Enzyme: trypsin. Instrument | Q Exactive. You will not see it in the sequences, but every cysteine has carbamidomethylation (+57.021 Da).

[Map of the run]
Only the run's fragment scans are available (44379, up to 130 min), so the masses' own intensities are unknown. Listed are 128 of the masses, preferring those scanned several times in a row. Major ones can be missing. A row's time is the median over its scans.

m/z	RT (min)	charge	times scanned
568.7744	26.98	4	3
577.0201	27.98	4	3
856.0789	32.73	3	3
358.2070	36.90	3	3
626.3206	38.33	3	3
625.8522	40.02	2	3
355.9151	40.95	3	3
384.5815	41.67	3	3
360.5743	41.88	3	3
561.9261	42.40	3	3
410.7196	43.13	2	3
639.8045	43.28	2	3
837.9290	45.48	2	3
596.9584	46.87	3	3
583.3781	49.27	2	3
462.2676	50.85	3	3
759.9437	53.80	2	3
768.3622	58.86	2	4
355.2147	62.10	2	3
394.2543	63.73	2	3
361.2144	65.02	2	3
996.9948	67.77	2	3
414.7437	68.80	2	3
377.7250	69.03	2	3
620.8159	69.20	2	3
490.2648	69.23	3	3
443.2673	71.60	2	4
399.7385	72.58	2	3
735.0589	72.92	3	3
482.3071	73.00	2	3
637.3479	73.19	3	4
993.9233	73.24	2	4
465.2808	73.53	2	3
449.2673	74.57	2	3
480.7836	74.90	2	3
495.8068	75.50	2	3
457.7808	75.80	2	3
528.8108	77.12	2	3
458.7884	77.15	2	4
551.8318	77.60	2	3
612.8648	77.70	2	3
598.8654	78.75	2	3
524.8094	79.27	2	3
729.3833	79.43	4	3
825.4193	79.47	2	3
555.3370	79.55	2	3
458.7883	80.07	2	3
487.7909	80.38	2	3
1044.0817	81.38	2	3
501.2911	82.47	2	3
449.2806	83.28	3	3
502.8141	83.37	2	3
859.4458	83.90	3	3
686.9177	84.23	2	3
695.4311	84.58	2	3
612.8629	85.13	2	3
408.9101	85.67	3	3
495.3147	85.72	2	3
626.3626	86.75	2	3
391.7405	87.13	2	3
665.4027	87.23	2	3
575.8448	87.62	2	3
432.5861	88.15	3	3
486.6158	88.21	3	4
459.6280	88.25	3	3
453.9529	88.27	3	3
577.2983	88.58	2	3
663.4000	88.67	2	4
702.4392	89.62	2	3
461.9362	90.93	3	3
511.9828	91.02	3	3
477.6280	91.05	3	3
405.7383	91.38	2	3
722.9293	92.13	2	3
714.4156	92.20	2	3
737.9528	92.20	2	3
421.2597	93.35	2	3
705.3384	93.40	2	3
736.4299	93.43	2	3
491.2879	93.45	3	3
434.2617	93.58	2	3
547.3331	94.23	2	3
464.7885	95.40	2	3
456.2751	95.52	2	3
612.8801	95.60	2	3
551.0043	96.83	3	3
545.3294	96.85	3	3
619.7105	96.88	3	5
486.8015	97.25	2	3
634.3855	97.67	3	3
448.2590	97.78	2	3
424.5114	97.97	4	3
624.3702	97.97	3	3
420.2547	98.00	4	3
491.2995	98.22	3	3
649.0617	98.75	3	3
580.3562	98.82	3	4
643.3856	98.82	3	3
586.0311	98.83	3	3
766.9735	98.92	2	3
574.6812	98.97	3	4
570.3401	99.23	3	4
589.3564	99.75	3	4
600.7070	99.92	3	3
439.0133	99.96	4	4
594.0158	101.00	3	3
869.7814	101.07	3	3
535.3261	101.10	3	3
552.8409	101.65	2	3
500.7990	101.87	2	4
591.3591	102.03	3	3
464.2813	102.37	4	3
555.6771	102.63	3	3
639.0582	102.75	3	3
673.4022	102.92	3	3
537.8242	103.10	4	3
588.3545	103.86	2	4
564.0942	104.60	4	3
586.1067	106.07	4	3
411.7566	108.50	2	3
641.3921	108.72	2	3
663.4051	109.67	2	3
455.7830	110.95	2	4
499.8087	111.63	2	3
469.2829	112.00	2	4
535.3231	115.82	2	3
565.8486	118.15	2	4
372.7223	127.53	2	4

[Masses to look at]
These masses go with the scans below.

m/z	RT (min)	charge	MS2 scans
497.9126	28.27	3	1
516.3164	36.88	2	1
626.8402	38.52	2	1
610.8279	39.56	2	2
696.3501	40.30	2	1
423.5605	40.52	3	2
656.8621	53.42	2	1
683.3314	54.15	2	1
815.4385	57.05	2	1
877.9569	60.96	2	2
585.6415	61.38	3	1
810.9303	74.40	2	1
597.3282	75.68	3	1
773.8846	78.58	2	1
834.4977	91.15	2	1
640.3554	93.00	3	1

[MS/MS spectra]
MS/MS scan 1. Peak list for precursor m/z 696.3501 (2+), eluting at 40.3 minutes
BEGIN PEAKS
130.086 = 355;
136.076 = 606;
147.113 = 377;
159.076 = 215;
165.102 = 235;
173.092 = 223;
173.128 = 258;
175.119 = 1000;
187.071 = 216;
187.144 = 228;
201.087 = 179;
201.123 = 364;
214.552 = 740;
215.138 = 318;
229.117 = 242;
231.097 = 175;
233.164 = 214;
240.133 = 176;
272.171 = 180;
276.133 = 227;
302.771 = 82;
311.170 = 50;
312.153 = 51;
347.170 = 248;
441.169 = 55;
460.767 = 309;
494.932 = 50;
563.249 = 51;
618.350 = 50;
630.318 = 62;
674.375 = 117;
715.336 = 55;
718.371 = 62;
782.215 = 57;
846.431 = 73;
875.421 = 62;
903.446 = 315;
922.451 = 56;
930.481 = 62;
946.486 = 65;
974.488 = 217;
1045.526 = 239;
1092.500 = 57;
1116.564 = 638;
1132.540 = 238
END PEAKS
Leading candidate: FQAAAGQLEQ[+0.9840]TAR (probable)
Fragment matches: y1 at 175.119 | y6 at 718.371 | y7 at 846.431 | y8 at 903.446 | y9 at 974.488 | y10 at 1045.526 | y11 at 1116.564 | b2 at 276.133 | b3 at 347.170

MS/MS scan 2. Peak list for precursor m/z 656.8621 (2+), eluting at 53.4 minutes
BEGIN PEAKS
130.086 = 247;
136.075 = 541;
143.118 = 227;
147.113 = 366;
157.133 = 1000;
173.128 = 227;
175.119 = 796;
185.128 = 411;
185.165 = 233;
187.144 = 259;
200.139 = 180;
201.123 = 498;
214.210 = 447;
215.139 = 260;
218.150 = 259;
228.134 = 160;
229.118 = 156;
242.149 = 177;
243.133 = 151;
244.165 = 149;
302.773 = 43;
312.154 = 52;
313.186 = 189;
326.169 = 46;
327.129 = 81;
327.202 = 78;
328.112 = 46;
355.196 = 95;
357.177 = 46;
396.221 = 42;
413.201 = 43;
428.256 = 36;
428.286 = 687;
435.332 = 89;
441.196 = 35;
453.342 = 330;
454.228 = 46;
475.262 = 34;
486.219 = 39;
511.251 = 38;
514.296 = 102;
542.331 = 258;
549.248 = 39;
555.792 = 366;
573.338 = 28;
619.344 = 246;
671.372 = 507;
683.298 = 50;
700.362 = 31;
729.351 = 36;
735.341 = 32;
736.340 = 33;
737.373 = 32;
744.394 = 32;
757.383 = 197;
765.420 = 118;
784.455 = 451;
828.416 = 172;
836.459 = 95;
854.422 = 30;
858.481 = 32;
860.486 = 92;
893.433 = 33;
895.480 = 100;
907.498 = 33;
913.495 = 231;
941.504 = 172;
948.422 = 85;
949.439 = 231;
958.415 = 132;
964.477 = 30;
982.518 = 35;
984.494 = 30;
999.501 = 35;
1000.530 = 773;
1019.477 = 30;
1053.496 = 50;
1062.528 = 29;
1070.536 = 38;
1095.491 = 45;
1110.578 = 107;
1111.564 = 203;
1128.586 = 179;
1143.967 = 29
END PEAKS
Leading candidate: AIQSEIENPLAK (confident)
Fragment matches: y1 at 147.113 | y2 at 218.150 | y4 at 428.286 | y5 at 542.331 | y6 at 671.372 | y7 at 784.455 | y8 at 913.495 | y9 at 1000.530 | y10 at 1128.586 | b2 at 185.128 | b3 at 313.186 | y1-NH3 at 130.086 | y2-H2O at 200.139 | y2-NH3 at 201.123 | y8-H2O at 895.480 | y9-H2O at 982.518 | y10-H2O at 1110.578 | y10-NH3 at 1111.564 | y10-H2O++ at 555.792 | b5-H2O at 511.251 | b9-H2O at 964.477 | a2 at 157.133 | internal EI-CO at 215.139 | internal IQ at 242.149 | internal EI at 243.133 | internal IEN at 357.177 | internal NPLA at 396.221 | internal IENP at 454.228 | internal EIEN at 486.219

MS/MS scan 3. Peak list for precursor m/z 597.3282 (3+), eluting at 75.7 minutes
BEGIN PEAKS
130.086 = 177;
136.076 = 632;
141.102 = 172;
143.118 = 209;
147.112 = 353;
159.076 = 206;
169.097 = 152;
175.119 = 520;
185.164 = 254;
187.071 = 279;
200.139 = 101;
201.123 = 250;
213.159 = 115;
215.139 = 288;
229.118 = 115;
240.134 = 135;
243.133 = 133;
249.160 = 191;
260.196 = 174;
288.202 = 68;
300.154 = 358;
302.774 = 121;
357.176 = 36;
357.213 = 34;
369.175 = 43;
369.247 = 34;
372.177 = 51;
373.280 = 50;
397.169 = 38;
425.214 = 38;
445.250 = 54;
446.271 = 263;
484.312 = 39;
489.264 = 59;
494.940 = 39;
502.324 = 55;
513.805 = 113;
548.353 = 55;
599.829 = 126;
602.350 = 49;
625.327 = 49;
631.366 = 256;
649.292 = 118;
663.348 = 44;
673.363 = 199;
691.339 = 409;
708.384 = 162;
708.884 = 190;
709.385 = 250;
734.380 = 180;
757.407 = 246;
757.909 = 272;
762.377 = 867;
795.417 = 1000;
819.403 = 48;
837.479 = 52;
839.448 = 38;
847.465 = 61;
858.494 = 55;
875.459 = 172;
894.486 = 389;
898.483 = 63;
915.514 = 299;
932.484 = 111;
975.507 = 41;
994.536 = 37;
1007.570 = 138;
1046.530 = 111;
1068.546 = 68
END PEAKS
Leading candidate: IERYEAIGNLEEILK (confident)
Fragment matches: y1 at 147.112 | y2 at 260.196 | y3 at 373.280 | y4 at 502.324 | y5 at 631.366 | y7 at 858.494 | y8 at 915.514 | b2 at 243.133 | b5 at 691.339 | b6 at 762.377 | b7 at 875.459 | b8 at 932.484 | b9 at 1046.530 | y1-NH3 at 130.086 | y4-H2O at 484.312 | y8-NH3 at 898.483 | a2 at 215.139 | a5 at 663.348 | a6 at 734.380 | a7 at 847.465 | internal NLE at 357.176 | internal LEE at 372.177 | Y immonium at 136.076

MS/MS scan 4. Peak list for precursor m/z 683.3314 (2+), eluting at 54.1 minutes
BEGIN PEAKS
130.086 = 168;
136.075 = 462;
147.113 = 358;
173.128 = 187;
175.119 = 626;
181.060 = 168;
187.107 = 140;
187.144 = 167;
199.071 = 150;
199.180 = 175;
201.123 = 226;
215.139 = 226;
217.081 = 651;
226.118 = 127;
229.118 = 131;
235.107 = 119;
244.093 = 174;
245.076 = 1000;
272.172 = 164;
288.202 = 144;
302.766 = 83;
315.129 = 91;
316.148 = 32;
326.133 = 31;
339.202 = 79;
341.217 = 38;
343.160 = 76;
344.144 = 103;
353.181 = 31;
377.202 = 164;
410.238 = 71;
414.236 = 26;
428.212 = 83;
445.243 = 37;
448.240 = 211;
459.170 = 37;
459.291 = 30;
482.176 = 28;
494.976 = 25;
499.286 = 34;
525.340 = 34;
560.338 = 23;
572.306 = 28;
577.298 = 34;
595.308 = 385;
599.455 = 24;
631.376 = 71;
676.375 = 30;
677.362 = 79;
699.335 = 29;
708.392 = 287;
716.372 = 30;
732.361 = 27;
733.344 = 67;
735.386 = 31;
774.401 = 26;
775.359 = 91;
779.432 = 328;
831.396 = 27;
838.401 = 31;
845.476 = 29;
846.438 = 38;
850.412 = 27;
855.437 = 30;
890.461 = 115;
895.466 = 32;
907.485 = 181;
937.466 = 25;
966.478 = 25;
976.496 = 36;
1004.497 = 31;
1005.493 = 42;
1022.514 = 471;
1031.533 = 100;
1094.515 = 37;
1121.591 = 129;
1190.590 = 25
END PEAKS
Leading candidate: N[+0.9840]EVDQAIFATEK (confident)
Fragment matches: y1 at 147.113 | y3 at 377.202 | y4 at 448.240 | y5 at 595.308 | y6 at 708.392 | y7 at 779.432 | y8 at 907.485 | y9 at 1022.514 | y10 at 1121.591 | b2 at 245.076 | b3 at 344.144 | b4 at 459.170 | y1-NH3 at 130.086 | y5-H2O at 577.298 | y8-NH3 at 890.461 | y8-H2O++ at 445.243 | y9-H2O at 1004.497 | y9-NH3 at 1005.493 | b3-H2O at 326.133 | a2 at 217.081 | a3 at 316.148 | internal EV-CO at 201.123 | internal EV at 229.118 | internal DQ at 244.093 | internal DQA at 315.129 | internal VDQ at 343.160 | internal DQAI at 428.212

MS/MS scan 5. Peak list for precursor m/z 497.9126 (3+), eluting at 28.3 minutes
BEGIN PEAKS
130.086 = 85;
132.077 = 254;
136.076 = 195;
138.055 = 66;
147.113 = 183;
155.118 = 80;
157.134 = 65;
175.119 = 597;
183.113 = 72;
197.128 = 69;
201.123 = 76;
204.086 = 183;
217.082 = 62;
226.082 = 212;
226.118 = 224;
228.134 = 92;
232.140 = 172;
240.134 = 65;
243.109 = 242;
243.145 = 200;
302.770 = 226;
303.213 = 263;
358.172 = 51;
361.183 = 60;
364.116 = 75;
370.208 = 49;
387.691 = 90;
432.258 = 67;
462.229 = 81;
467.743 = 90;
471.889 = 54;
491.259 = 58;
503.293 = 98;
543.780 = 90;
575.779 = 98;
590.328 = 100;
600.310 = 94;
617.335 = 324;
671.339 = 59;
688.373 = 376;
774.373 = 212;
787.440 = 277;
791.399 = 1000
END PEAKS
Leading candidate: NQVSEM[+15.9949]VANAEKR (confident)
Fragment matches: y1 at 175.119 | y2 at 303.213 | y3 at 432.258 | y4 at 503.293 | y5 at 617.335 | y6 at 688.373 | y7 at 787.440 | y8++ at 467.743 | y10++ at 575.779 | b2 at 243.109 | y4-H2O++ at 243.145 | y5-NH3 at 600.310 | y10-CH4SO++ at 543.780 | b2-NH3 at 226.082 | internal SE at 217.082 | internal QV at 228.134 | internal SEM[+15.9949] at 364.116

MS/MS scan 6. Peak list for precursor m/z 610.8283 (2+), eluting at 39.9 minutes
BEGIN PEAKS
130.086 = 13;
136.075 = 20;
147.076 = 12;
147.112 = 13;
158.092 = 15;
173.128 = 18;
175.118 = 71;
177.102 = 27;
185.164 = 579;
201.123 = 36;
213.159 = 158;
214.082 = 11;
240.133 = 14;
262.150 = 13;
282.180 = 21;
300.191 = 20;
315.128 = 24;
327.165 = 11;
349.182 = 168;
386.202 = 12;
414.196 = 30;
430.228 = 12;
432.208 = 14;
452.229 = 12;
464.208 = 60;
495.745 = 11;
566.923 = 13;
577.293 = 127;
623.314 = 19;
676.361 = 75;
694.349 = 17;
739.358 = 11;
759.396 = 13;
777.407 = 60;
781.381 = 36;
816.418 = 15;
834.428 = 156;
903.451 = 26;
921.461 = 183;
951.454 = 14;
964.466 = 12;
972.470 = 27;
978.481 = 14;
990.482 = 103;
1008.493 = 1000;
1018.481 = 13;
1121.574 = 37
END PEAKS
Leading candidate: VISSGTVLDSSR (confident)
Fragment matches: y1 at 175.118 | y2 at 262.150 | y3 at 349.182 | y4 at 464.208 | y5 at 577.293 | y6 at 676.361 | y7 at 777.407 | y8 at 834.428 | y9 at 921.461 | y10 at 1008.493 | y11 at 1121.574 | b2 at 213.159 | b3 at 300.191 | y1-NH3 at 158.092 | y7-H2O at 759.396 | y8-H2O at 816.418 | y9-H2O at 903.451 | y9-H2O++ at 452.229 | y10-H2O at 990.482 | y10-H2O++ at 495.745 | b3-H2O at 282.180 | a2 at 185.164 | internal IS-CO at 173.128 | internal IS at 201.123

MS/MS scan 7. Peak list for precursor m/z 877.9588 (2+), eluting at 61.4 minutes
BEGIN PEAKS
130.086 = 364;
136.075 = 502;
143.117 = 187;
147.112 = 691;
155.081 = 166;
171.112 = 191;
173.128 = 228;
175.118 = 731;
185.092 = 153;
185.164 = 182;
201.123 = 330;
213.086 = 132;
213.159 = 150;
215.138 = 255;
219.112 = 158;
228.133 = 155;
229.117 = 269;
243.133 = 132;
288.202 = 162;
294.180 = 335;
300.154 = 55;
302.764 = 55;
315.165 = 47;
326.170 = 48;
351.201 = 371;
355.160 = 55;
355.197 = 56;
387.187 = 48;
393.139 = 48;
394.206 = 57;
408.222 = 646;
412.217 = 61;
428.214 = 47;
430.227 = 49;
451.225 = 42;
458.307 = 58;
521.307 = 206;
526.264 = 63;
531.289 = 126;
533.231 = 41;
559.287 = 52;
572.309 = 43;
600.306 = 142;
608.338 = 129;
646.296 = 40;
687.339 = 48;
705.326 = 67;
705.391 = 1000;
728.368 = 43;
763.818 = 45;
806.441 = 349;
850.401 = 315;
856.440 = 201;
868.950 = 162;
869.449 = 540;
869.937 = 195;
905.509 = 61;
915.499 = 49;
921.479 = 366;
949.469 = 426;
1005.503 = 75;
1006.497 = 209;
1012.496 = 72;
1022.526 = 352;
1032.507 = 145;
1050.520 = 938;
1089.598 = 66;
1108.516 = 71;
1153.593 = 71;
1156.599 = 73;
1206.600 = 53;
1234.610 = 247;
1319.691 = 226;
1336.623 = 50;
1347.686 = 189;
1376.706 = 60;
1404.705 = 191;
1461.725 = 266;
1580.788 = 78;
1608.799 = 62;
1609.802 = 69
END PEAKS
Leading candidate: RDNTISYVTPSLGGFK (confident)
Fragment matches: y1 at 147.112 | y2 at 294.180 | y3 at 351.201 | y4 at 408.222 | y5 at 521.307 | y6 at 608.338 | y7 at 705.391 | y8 at 806.441 | y9 at 905.509 | b5 at 600.306 | b6 at 687.339 | b7 at 850.401 | b8 at 949.469 | b9 at 1050.520 | b11 at 1234.610 | b12 at 1347.686 | b13 at 1404.705 | b14 at 1461.725 | b15 at 1608.799 | y1-NH3 at 130.086 | y15-H2O at 1580.788 | b9-H2O at 1032.507 | a5 at 572.309 | a8 at 921.479 | a9 at 1022.526 | a11 at 1206.600 | a12 at 1319.691 | a13 at 1376.706 | precursor-H2O++ at 868.950 | precursor-NH3++ at 869.449 | internal LG-CO at 143.117 | internal LG at 171.112 | internal IS-CO at 173.128 | internal PS at 185.092 | internal IS at 201.123 | internal TI at 215.138 | internal LGG at 228.133 | internal SLGG at 315.165 | internal PSLG at 355.197 | internal PSLGG at 412.217 | internal PSLGGF at 559.287 | Y immonium at 136.075 | b15 isotope at 1609.802

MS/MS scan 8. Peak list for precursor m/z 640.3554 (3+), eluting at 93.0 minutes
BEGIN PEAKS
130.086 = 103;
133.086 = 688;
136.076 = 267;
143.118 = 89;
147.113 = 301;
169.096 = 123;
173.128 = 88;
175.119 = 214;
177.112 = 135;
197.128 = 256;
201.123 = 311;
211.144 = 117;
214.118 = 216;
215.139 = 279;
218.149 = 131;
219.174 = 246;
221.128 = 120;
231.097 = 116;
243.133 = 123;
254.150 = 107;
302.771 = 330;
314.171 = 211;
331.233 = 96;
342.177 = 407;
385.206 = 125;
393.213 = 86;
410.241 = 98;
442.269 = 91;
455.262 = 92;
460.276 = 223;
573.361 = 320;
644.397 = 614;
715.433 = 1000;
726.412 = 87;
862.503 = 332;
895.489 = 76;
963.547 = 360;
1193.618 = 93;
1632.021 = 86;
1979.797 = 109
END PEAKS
Leading candidate: VNQIGTLTETFAAIELAK (confident)
Fragment matches: y1 at 147.113 | y2 at 218.149 | y3 at 331.233 | y4 at 460.276 | y5 at 573.361 | y6 at 644.397 | y7 at 715.433 | y8 at 862.503 | y9 at 963.547 | b2 at 214.118 | b3 at 342.177 | b4 at 455.262 | b7 at 726.412 | y1-NH3 at 130.086 | y2-NH3 at 201.123 | y4-H2O at 442.269 | internal TL-H2O at 197.128 | internal TL at 215.139 | internal TE at 231.097 | internal IE at 243.133 | internal AIE at 314.171 | internal AAIE at 385.206

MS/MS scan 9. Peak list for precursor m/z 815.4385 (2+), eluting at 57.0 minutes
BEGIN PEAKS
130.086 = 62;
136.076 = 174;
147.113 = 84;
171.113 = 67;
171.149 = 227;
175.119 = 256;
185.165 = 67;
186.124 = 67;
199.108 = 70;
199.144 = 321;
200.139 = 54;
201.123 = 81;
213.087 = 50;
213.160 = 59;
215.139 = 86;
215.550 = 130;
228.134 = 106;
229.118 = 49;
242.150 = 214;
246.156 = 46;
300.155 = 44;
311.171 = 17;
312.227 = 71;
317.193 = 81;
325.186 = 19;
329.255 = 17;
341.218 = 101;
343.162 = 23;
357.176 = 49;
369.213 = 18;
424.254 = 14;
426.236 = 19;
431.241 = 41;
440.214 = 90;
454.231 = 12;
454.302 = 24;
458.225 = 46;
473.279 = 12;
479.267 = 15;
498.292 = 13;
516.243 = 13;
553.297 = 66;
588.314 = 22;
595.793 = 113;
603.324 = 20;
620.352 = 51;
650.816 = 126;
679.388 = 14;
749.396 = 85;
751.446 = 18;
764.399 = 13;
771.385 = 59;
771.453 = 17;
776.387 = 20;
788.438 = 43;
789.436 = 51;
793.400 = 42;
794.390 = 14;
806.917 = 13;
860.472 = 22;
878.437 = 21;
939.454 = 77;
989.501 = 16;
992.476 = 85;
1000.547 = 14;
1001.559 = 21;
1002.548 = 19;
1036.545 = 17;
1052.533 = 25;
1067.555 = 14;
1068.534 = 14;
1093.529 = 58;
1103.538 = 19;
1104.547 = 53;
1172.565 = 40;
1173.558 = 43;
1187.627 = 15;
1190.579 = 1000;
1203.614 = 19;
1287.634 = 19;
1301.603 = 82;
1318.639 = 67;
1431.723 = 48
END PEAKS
Leading candidate: VVIQPTNEEW[+3.9949]IAAR (probable)
Fragment matches: y1 at 175.119 | y2 at 246.156 | y3 at 317.193 | y5 at 620.352 | y6 at 749.396 | y7 at 878.437 | y8 at 992.476 | y9 at 1093.529 | y10 at 1190.579 | y10++ at 595.793 | y11 at 1318.639 | y12 at 1431.723 | b2 at 199.144 | b3 at 312.227 | y5-NH3 at 603.324 | y10-H2O at 1172.565 | y10-NH3 at 1173.558 | y11-NH3 at 1301.603 | y11-H2O++ at 650.816 | a2 at 171.149 | precursor-NH3++ at 806.917 | internal PT-CO at 171.113 | internal VI-CO at 185.165 | internal PT at 199.108 | internal VI at 213.160 | internal IQ at 242.150 | internal VIQ at 341.218

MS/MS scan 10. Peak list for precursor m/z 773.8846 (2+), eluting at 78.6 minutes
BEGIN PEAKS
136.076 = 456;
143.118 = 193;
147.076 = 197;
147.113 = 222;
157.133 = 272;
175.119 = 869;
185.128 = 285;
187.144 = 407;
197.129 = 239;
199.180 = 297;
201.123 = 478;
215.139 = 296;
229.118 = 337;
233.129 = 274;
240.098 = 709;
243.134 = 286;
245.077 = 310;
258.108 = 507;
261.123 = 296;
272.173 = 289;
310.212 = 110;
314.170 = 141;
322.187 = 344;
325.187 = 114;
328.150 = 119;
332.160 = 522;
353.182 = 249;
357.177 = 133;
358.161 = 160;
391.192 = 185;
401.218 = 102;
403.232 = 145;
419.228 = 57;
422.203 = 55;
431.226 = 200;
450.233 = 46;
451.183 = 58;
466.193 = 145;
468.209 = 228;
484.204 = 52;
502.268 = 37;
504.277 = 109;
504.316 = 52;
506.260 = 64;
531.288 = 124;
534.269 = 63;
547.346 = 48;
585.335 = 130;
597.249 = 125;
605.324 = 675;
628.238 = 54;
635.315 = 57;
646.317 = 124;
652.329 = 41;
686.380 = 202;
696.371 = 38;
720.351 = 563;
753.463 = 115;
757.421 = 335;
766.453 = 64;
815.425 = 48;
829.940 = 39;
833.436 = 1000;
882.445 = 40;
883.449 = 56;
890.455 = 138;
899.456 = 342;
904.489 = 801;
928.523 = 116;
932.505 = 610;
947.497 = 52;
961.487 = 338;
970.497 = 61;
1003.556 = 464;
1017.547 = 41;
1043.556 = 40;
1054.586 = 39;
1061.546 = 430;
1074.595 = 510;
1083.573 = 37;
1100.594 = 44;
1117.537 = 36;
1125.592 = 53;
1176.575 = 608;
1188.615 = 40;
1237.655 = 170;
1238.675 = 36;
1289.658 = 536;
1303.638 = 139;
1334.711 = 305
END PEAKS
Leading candidate: EQLDEVLDTLTDR (confident)
Fragment matches: y1 at 175.119 | y3 at 391.192 | y4 at 504.277 | y5 at 605.324 | y6 at 720.351 | y7 at 833.436 | y8 at 932.505 | y9 at 1061.546 | y10 at 1176.575 | y11 at 1289.658 | b2 at 258.108 | y7-H2O at 815.425 | b2-H2O at 240.098 | b3-H2O at 353.182 | b4-H2O at 468.209 | b5-H2O at 597.249 | internal QLD at 357.177 | internal LDE at 358.161

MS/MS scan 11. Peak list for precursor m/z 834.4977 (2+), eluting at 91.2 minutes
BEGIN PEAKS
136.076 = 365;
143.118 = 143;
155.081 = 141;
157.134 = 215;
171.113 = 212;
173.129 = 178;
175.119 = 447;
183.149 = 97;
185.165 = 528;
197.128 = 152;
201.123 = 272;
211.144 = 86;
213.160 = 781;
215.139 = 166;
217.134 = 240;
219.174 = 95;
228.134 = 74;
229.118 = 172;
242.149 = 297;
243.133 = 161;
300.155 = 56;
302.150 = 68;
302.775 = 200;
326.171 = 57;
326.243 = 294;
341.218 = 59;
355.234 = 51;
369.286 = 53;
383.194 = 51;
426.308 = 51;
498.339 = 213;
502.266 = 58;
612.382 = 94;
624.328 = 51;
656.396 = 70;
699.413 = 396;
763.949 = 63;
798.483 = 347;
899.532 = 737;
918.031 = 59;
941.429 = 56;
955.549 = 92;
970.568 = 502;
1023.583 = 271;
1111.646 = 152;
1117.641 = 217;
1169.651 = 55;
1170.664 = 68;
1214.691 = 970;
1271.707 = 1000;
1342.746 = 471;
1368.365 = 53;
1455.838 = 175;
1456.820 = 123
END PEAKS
Leading candidate: LVLAGPFATVSNPLIR (confident)
Fragment matches: y1 at 175.119 | y4 at 498.339 | y5 at 612.382 | y6 at 699.413 | y7 at 798.483 | y8 at 899.532 | y9 at 970.568 | y10 at 1117.641 | y11 at 1214.691 | y12 at 1271.707 | y13 at 1342.746 | y14 at 1455.838 | b2 at 213.160 | b3 at 326.243 | a2 at 185.165 | internal GP at 155.081 | internal TV-CO at 173.129 | internal PL-CO at 183.149 | internal TV at 201.123 | internal PL at 211.144 | internal LAG at 242.149 | internal GPF at 302.150 | internal VLAG at 341.218

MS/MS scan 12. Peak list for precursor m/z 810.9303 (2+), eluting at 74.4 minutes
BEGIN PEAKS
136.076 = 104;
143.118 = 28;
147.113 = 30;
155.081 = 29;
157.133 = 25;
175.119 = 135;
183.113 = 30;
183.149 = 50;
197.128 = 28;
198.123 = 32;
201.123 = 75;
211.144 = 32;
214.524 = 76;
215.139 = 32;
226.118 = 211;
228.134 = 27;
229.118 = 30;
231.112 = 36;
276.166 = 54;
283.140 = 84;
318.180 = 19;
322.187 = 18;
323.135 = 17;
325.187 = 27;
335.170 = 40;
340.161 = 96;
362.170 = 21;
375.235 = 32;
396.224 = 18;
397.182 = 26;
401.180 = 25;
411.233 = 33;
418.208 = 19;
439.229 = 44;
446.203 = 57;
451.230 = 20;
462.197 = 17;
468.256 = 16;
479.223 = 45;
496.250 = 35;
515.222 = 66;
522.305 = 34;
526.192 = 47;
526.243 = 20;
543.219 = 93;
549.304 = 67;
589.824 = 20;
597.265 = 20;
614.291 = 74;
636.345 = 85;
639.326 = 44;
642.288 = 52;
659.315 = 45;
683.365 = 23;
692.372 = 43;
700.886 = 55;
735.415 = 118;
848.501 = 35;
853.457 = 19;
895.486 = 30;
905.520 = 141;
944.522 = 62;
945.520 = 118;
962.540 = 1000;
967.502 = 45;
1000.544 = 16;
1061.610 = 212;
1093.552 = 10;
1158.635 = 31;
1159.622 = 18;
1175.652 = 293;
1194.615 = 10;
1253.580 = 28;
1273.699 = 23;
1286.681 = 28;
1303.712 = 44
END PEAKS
Leading candidate: YGPQNVGGIVNFVTR (confident)
Fragment matches: y1 at 175.119 | y2 at 276.166 | y3 at 375.235 | y4 at 522.305 | y5 at 636.345 | y6 at 735.415 | y7 at 848.501 | y8 at 905.520 | y9 at 962.540 | y10 at 1061.610 | y11 at 1175.652 | y12 at 1303.712 | y13++ at 700.886 | b4 at 446.203 | b6 at 659.315 | y9-H2O at 944.522 | y9-NH3 at 945.520 | y11-NH3 at 1158.635 | y12-NH3 at 1286.681 | y13-NH3++ at 692.372 | b5-NH3 at 543.219 | b6-NH3 at 642.288 | b10-H2O at 967.502 | a4 at 418.208 | internal GP at 155.081 | internal VT-H2O at 183.113 | internal PQ-CO at 198.123 | internal VT at 201.123 | internal PQ at 226.118 | internal GGI at 228.134 | internal GPQ at 283.140 | internal PQN at 340.161 | internal GPQN at 397.182 | internal PQNV at 439.229 | internal PQNVG at 496.250 | Y immonium at 136.076

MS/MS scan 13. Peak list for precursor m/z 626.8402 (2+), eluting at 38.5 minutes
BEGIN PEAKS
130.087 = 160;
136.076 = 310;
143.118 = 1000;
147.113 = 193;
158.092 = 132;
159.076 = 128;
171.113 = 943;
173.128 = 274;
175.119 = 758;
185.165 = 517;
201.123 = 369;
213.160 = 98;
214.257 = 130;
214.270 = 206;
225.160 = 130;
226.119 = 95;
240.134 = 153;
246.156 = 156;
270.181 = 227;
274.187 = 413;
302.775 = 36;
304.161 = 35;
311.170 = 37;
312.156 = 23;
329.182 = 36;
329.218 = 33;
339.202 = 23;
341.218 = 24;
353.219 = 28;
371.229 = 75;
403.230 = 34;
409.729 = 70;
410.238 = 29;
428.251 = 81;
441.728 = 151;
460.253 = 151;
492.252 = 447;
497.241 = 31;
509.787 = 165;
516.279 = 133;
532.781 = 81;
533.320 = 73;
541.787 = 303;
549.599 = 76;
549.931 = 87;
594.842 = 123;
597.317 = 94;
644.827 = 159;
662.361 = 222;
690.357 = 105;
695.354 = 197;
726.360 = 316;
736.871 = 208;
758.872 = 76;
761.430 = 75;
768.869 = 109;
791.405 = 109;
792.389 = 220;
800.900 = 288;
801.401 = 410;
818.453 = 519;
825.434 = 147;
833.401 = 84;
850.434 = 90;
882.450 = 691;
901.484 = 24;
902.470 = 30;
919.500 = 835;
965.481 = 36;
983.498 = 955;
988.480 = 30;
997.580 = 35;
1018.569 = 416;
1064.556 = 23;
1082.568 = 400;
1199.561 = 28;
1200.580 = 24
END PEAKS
Leading candidate: AVVTGVEM[+15.9949]FRK (confident)
Fragment matches: y1 at 147.113 | y4 at 597.317 | y5 at 726.360 | y6 at 825.434 | y7 at 882.450 | y7++ at 441.728 | y8 at 983.498 | y8++ at 492.252 | y9 at 1082.568 | y9++ at 541.787 | b2 at 171.113 | b3 at 270.181 | b4 at 371.229 | b5 at 428.251 | y1-NH3 at 130.087 | y4-CH4SO at 533.320 | y5-CH4SO at 662.361 | y6-CH4SO at 761.430 | y7-CH4SO at 818.453 | y7-CH4SO++ at 409.729 | y8-CH4SO at 919.500 | y8-H2O at 965.481 | y8-CH4SO++ at 460.253 | y9-CH4SO at 1018.569 | y9-H2O at 1064.556 | y9-CH4SO++ at 509.787 | y9-H2O++ at 532.781 | b4-H2O at 353.219 | b5-H2O at 410.238 | a2 at 143.118 | precursor-CH4SO++ at 594.842 | internal TG at 159.076 | internal VT-CO at 173.128 | internal VT at 201.123

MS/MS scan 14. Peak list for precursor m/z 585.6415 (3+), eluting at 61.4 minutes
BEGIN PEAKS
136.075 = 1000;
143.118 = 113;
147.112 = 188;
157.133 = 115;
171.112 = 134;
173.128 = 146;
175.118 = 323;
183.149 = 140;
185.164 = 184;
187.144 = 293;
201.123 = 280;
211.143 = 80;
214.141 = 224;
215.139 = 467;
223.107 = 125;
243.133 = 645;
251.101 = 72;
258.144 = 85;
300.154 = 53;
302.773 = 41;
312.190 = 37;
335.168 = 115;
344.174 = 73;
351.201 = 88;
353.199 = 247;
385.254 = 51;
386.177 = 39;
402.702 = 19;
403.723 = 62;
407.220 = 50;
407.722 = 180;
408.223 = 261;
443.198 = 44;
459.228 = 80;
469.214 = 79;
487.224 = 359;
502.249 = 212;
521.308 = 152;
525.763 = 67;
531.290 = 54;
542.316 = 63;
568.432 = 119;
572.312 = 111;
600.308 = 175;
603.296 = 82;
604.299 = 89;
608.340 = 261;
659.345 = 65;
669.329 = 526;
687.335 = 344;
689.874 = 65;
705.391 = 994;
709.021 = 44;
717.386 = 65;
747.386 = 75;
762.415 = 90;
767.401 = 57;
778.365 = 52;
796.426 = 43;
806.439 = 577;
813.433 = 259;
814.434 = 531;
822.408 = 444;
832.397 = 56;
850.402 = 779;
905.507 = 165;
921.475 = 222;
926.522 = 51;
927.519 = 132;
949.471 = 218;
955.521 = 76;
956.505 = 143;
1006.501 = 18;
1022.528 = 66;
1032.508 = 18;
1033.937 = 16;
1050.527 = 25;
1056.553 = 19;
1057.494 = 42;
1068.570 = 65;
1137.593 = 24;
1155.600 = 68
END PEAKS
Same neutral mass as scan 7, at another charge and at about the same time. Shared peaks include scan 7's y1, y3, y4, y5, y6, y7, y8 and y9.
Leading candidate: RDNTISYVTPSLGGFK (confident)
Fragment matches: y1 at 147.112 | y3 at 351.201 | y4 at 408.223 | y5 at 521.308 | y6 at 608.340 | y7 at 705.391 | y7++ at 353.199 | y8 at 806.439 | y8++ at 403.723 | y9 at 905.507 | y10 at 1068.570 | y11 at 1155.600 | b3 at 386.177 | b4 at 487.224 | b5 at 600.308 | b6 at 687.335 | b6++ at 344.174 | b7 at 850.402 | b8 at 949.471 | b9 at 1050.527 | b9++ at 525.763 | y11-H2O at 1137.593 | b4-H2O at 469.214 | b6-H2O at 669.329 | b6-H2O++ at 335.168 | b7-H2O at 832.397 | b9-H2O at 1032.508 | a4 at 459.228 | a5 at 572.312 | a6 at 659.345 | a7 at 822.408 | a8 at 921.475 | a9 at 1022.528 | internal LG-CO at 143.118 | internal LG at 171.112 | internal IS-CO at 173.128 | internal TI-CO at 187.144 | internal IS at 201.123 | internal TI at 215.139 | internal SY-CO at 223.107 | internal SY at 251.101 | internal SLG at 258.144 | Y immonium at 136.075

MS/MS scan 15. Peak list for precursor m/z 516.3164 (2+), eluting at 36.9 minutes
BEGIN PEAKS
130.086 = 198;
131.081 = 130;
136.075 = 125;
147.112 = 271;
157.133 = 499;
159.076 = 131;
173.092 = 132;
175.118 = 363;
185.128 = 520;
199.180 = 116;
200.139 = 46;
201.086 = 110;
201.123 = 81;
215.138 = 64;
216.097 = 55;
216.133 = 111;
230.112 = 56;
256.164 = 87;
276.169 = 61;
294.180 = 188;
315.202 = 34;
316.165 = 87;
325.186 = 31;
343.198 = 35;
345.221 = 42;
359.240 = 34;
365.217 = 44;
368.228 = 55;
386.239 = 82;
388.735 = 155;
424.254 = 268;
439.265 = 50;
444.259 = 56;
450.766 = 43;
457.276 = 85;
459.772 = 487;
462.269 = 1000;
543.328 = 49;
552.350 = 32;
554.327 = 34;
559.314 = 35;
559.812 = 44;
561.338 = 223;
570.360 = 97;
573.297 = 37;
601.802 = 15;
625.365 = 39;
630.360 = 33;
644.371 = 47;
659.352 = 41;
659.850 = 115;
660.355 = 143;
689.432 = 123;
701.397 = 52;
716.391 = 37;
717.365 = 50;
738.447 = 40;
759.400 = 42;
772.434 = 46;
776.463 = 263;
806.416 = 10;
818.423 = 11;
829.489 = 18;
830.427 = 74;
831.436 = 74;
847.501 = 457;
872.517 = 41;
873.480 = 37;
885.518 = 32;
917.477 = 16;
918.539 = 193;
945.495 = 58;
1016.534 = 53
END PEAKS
Leading candidate: IAASKVPAFK (confident)
Fragment matches: y1 at 147.112 | y2 at 294.180 | y3 at 365.217 | y4 at 462.269 | y5 at 561.338 | y6 at 689.432 | y6++ at 345.221 | y7 at 776.463 | y7++ at 388.735 | y8 at 847.501 | y8++ at 424.254 | y9 at 918.539 | y9++ at 459.772 | b2 at 185.128 | b3 at 256.164 | b4 at 343.198 | b6 at 570.360 | b8 at 738.447 | b9 at 885.518 | y1-NH3 at 130.086 | y2-H2O at 276.169 | y4-H2O at 444.259 | y8-H2O at 829.489 | y9-H2O++ at 450.766 | b4-H2O at 325.186 | b6-H2O at 552.350 | a2 at 157.133 | a4 at 315.202 | internal AS-CO at 131.081 | internal AS at 159.076 | internal SK at 216.133 | internal AAS at 230.112 | internal PAF at 316.165 | internal ASKV at 386.239

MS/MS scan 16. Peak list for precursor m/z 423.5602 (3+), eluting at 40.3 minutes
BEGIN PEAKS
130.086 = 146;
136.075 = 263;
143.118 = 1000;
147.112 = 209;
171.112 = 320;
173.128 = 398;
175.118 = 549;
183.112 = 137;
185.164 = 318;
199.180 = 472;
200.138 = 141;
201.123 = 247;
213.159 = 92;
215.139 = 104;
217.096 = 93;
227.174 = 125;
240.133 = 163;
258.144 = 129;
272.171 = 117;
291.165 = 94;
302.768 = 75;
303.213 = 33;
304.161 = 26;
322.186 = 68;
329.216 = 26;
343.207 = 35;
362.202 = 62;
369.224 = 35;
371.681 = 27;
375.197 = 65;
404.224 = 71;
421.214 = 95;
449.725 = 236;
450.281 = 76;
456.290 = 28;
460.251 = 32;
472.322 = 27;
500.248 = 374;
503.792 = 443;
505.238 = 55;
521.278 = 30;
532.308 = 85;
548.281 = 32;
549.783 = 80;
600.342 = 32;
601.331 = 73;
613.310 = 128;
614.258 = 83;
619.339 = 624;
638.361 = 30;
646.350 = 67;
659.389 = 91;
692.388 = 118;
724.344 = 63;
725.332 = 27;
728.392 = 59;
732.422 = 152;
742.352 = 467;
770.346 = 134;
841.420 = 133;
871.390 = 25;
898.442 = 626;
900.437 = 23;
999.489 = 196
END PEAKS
Compared with scan 13, this peptide measures about 15.99 Da heavier. Recurring here: scan 13's b2 and y1. Shifted by that mass, divided by the ion's charge: scan 13's y4 to 613.310, y5 to 742.352, y6 to 841.420, y7 to 898.442, y7++ to 449.725.
Leading candidate: AVVTGVEM[+31.9898]FRK (probable)
Fragment matches: y1 at 147.112 | y2 at 303.213 | y3 at 450.281 | y4 at 613.310 | y5 at 742.352 | y5++ at 371.681 | y6 at 841.420 | y6++ at 421.214 | y7 at 898.442 | y7++ at 449.725 | y8 at 999.489 | y8++ at 500.248 | y9++ at 549.783 | b2 at 171.112 | y1-NH3 at 130.086 | y5-H2O at 724.344 | y5-NH3 at 725.332 | a2 at 143.118 | internal VT-CO at 173.128 | internal VT-H2O at 183.112 | internal VT at 201.123 | internal VTG-H2O at 240.133 | internal VTG at 258.144

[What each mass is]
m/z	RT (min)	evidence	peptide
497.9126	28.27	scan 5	NQVSEM[+15.9949]VANAEKR
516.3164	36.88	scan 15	IAASKVPAFK
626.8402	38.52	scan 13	AVVTGVEM[+15.9949]FRK
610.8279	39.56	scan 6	VISSGTVLDSSR
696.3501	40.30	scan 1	FQAAAGQLEQ[+0.9840]TAR
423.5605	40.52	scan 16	AVVTGVEM[+31.9898]FRK
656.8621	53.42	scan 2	AIQSEIENPLAK
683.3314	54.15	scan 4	N[+0.9840]EVDQAIFATEK
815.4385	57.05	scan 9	VVIQPTNEEW[+3.9949]IAAR
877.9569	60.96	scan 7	RDNTISYVTPSLGGFK
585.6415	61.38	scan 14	RDNTISYVTPSLGGFK
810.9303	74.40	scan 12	YGPQNVGGIVNFVTR
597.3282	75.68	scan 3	IERYEAIGNLEEILK
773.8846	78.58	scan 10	EQLDEVLDTLTDR
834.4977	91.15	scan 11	LVLAGPFATVSNPLIR
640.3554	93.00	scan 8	VNQIGTLTETFAAIELAK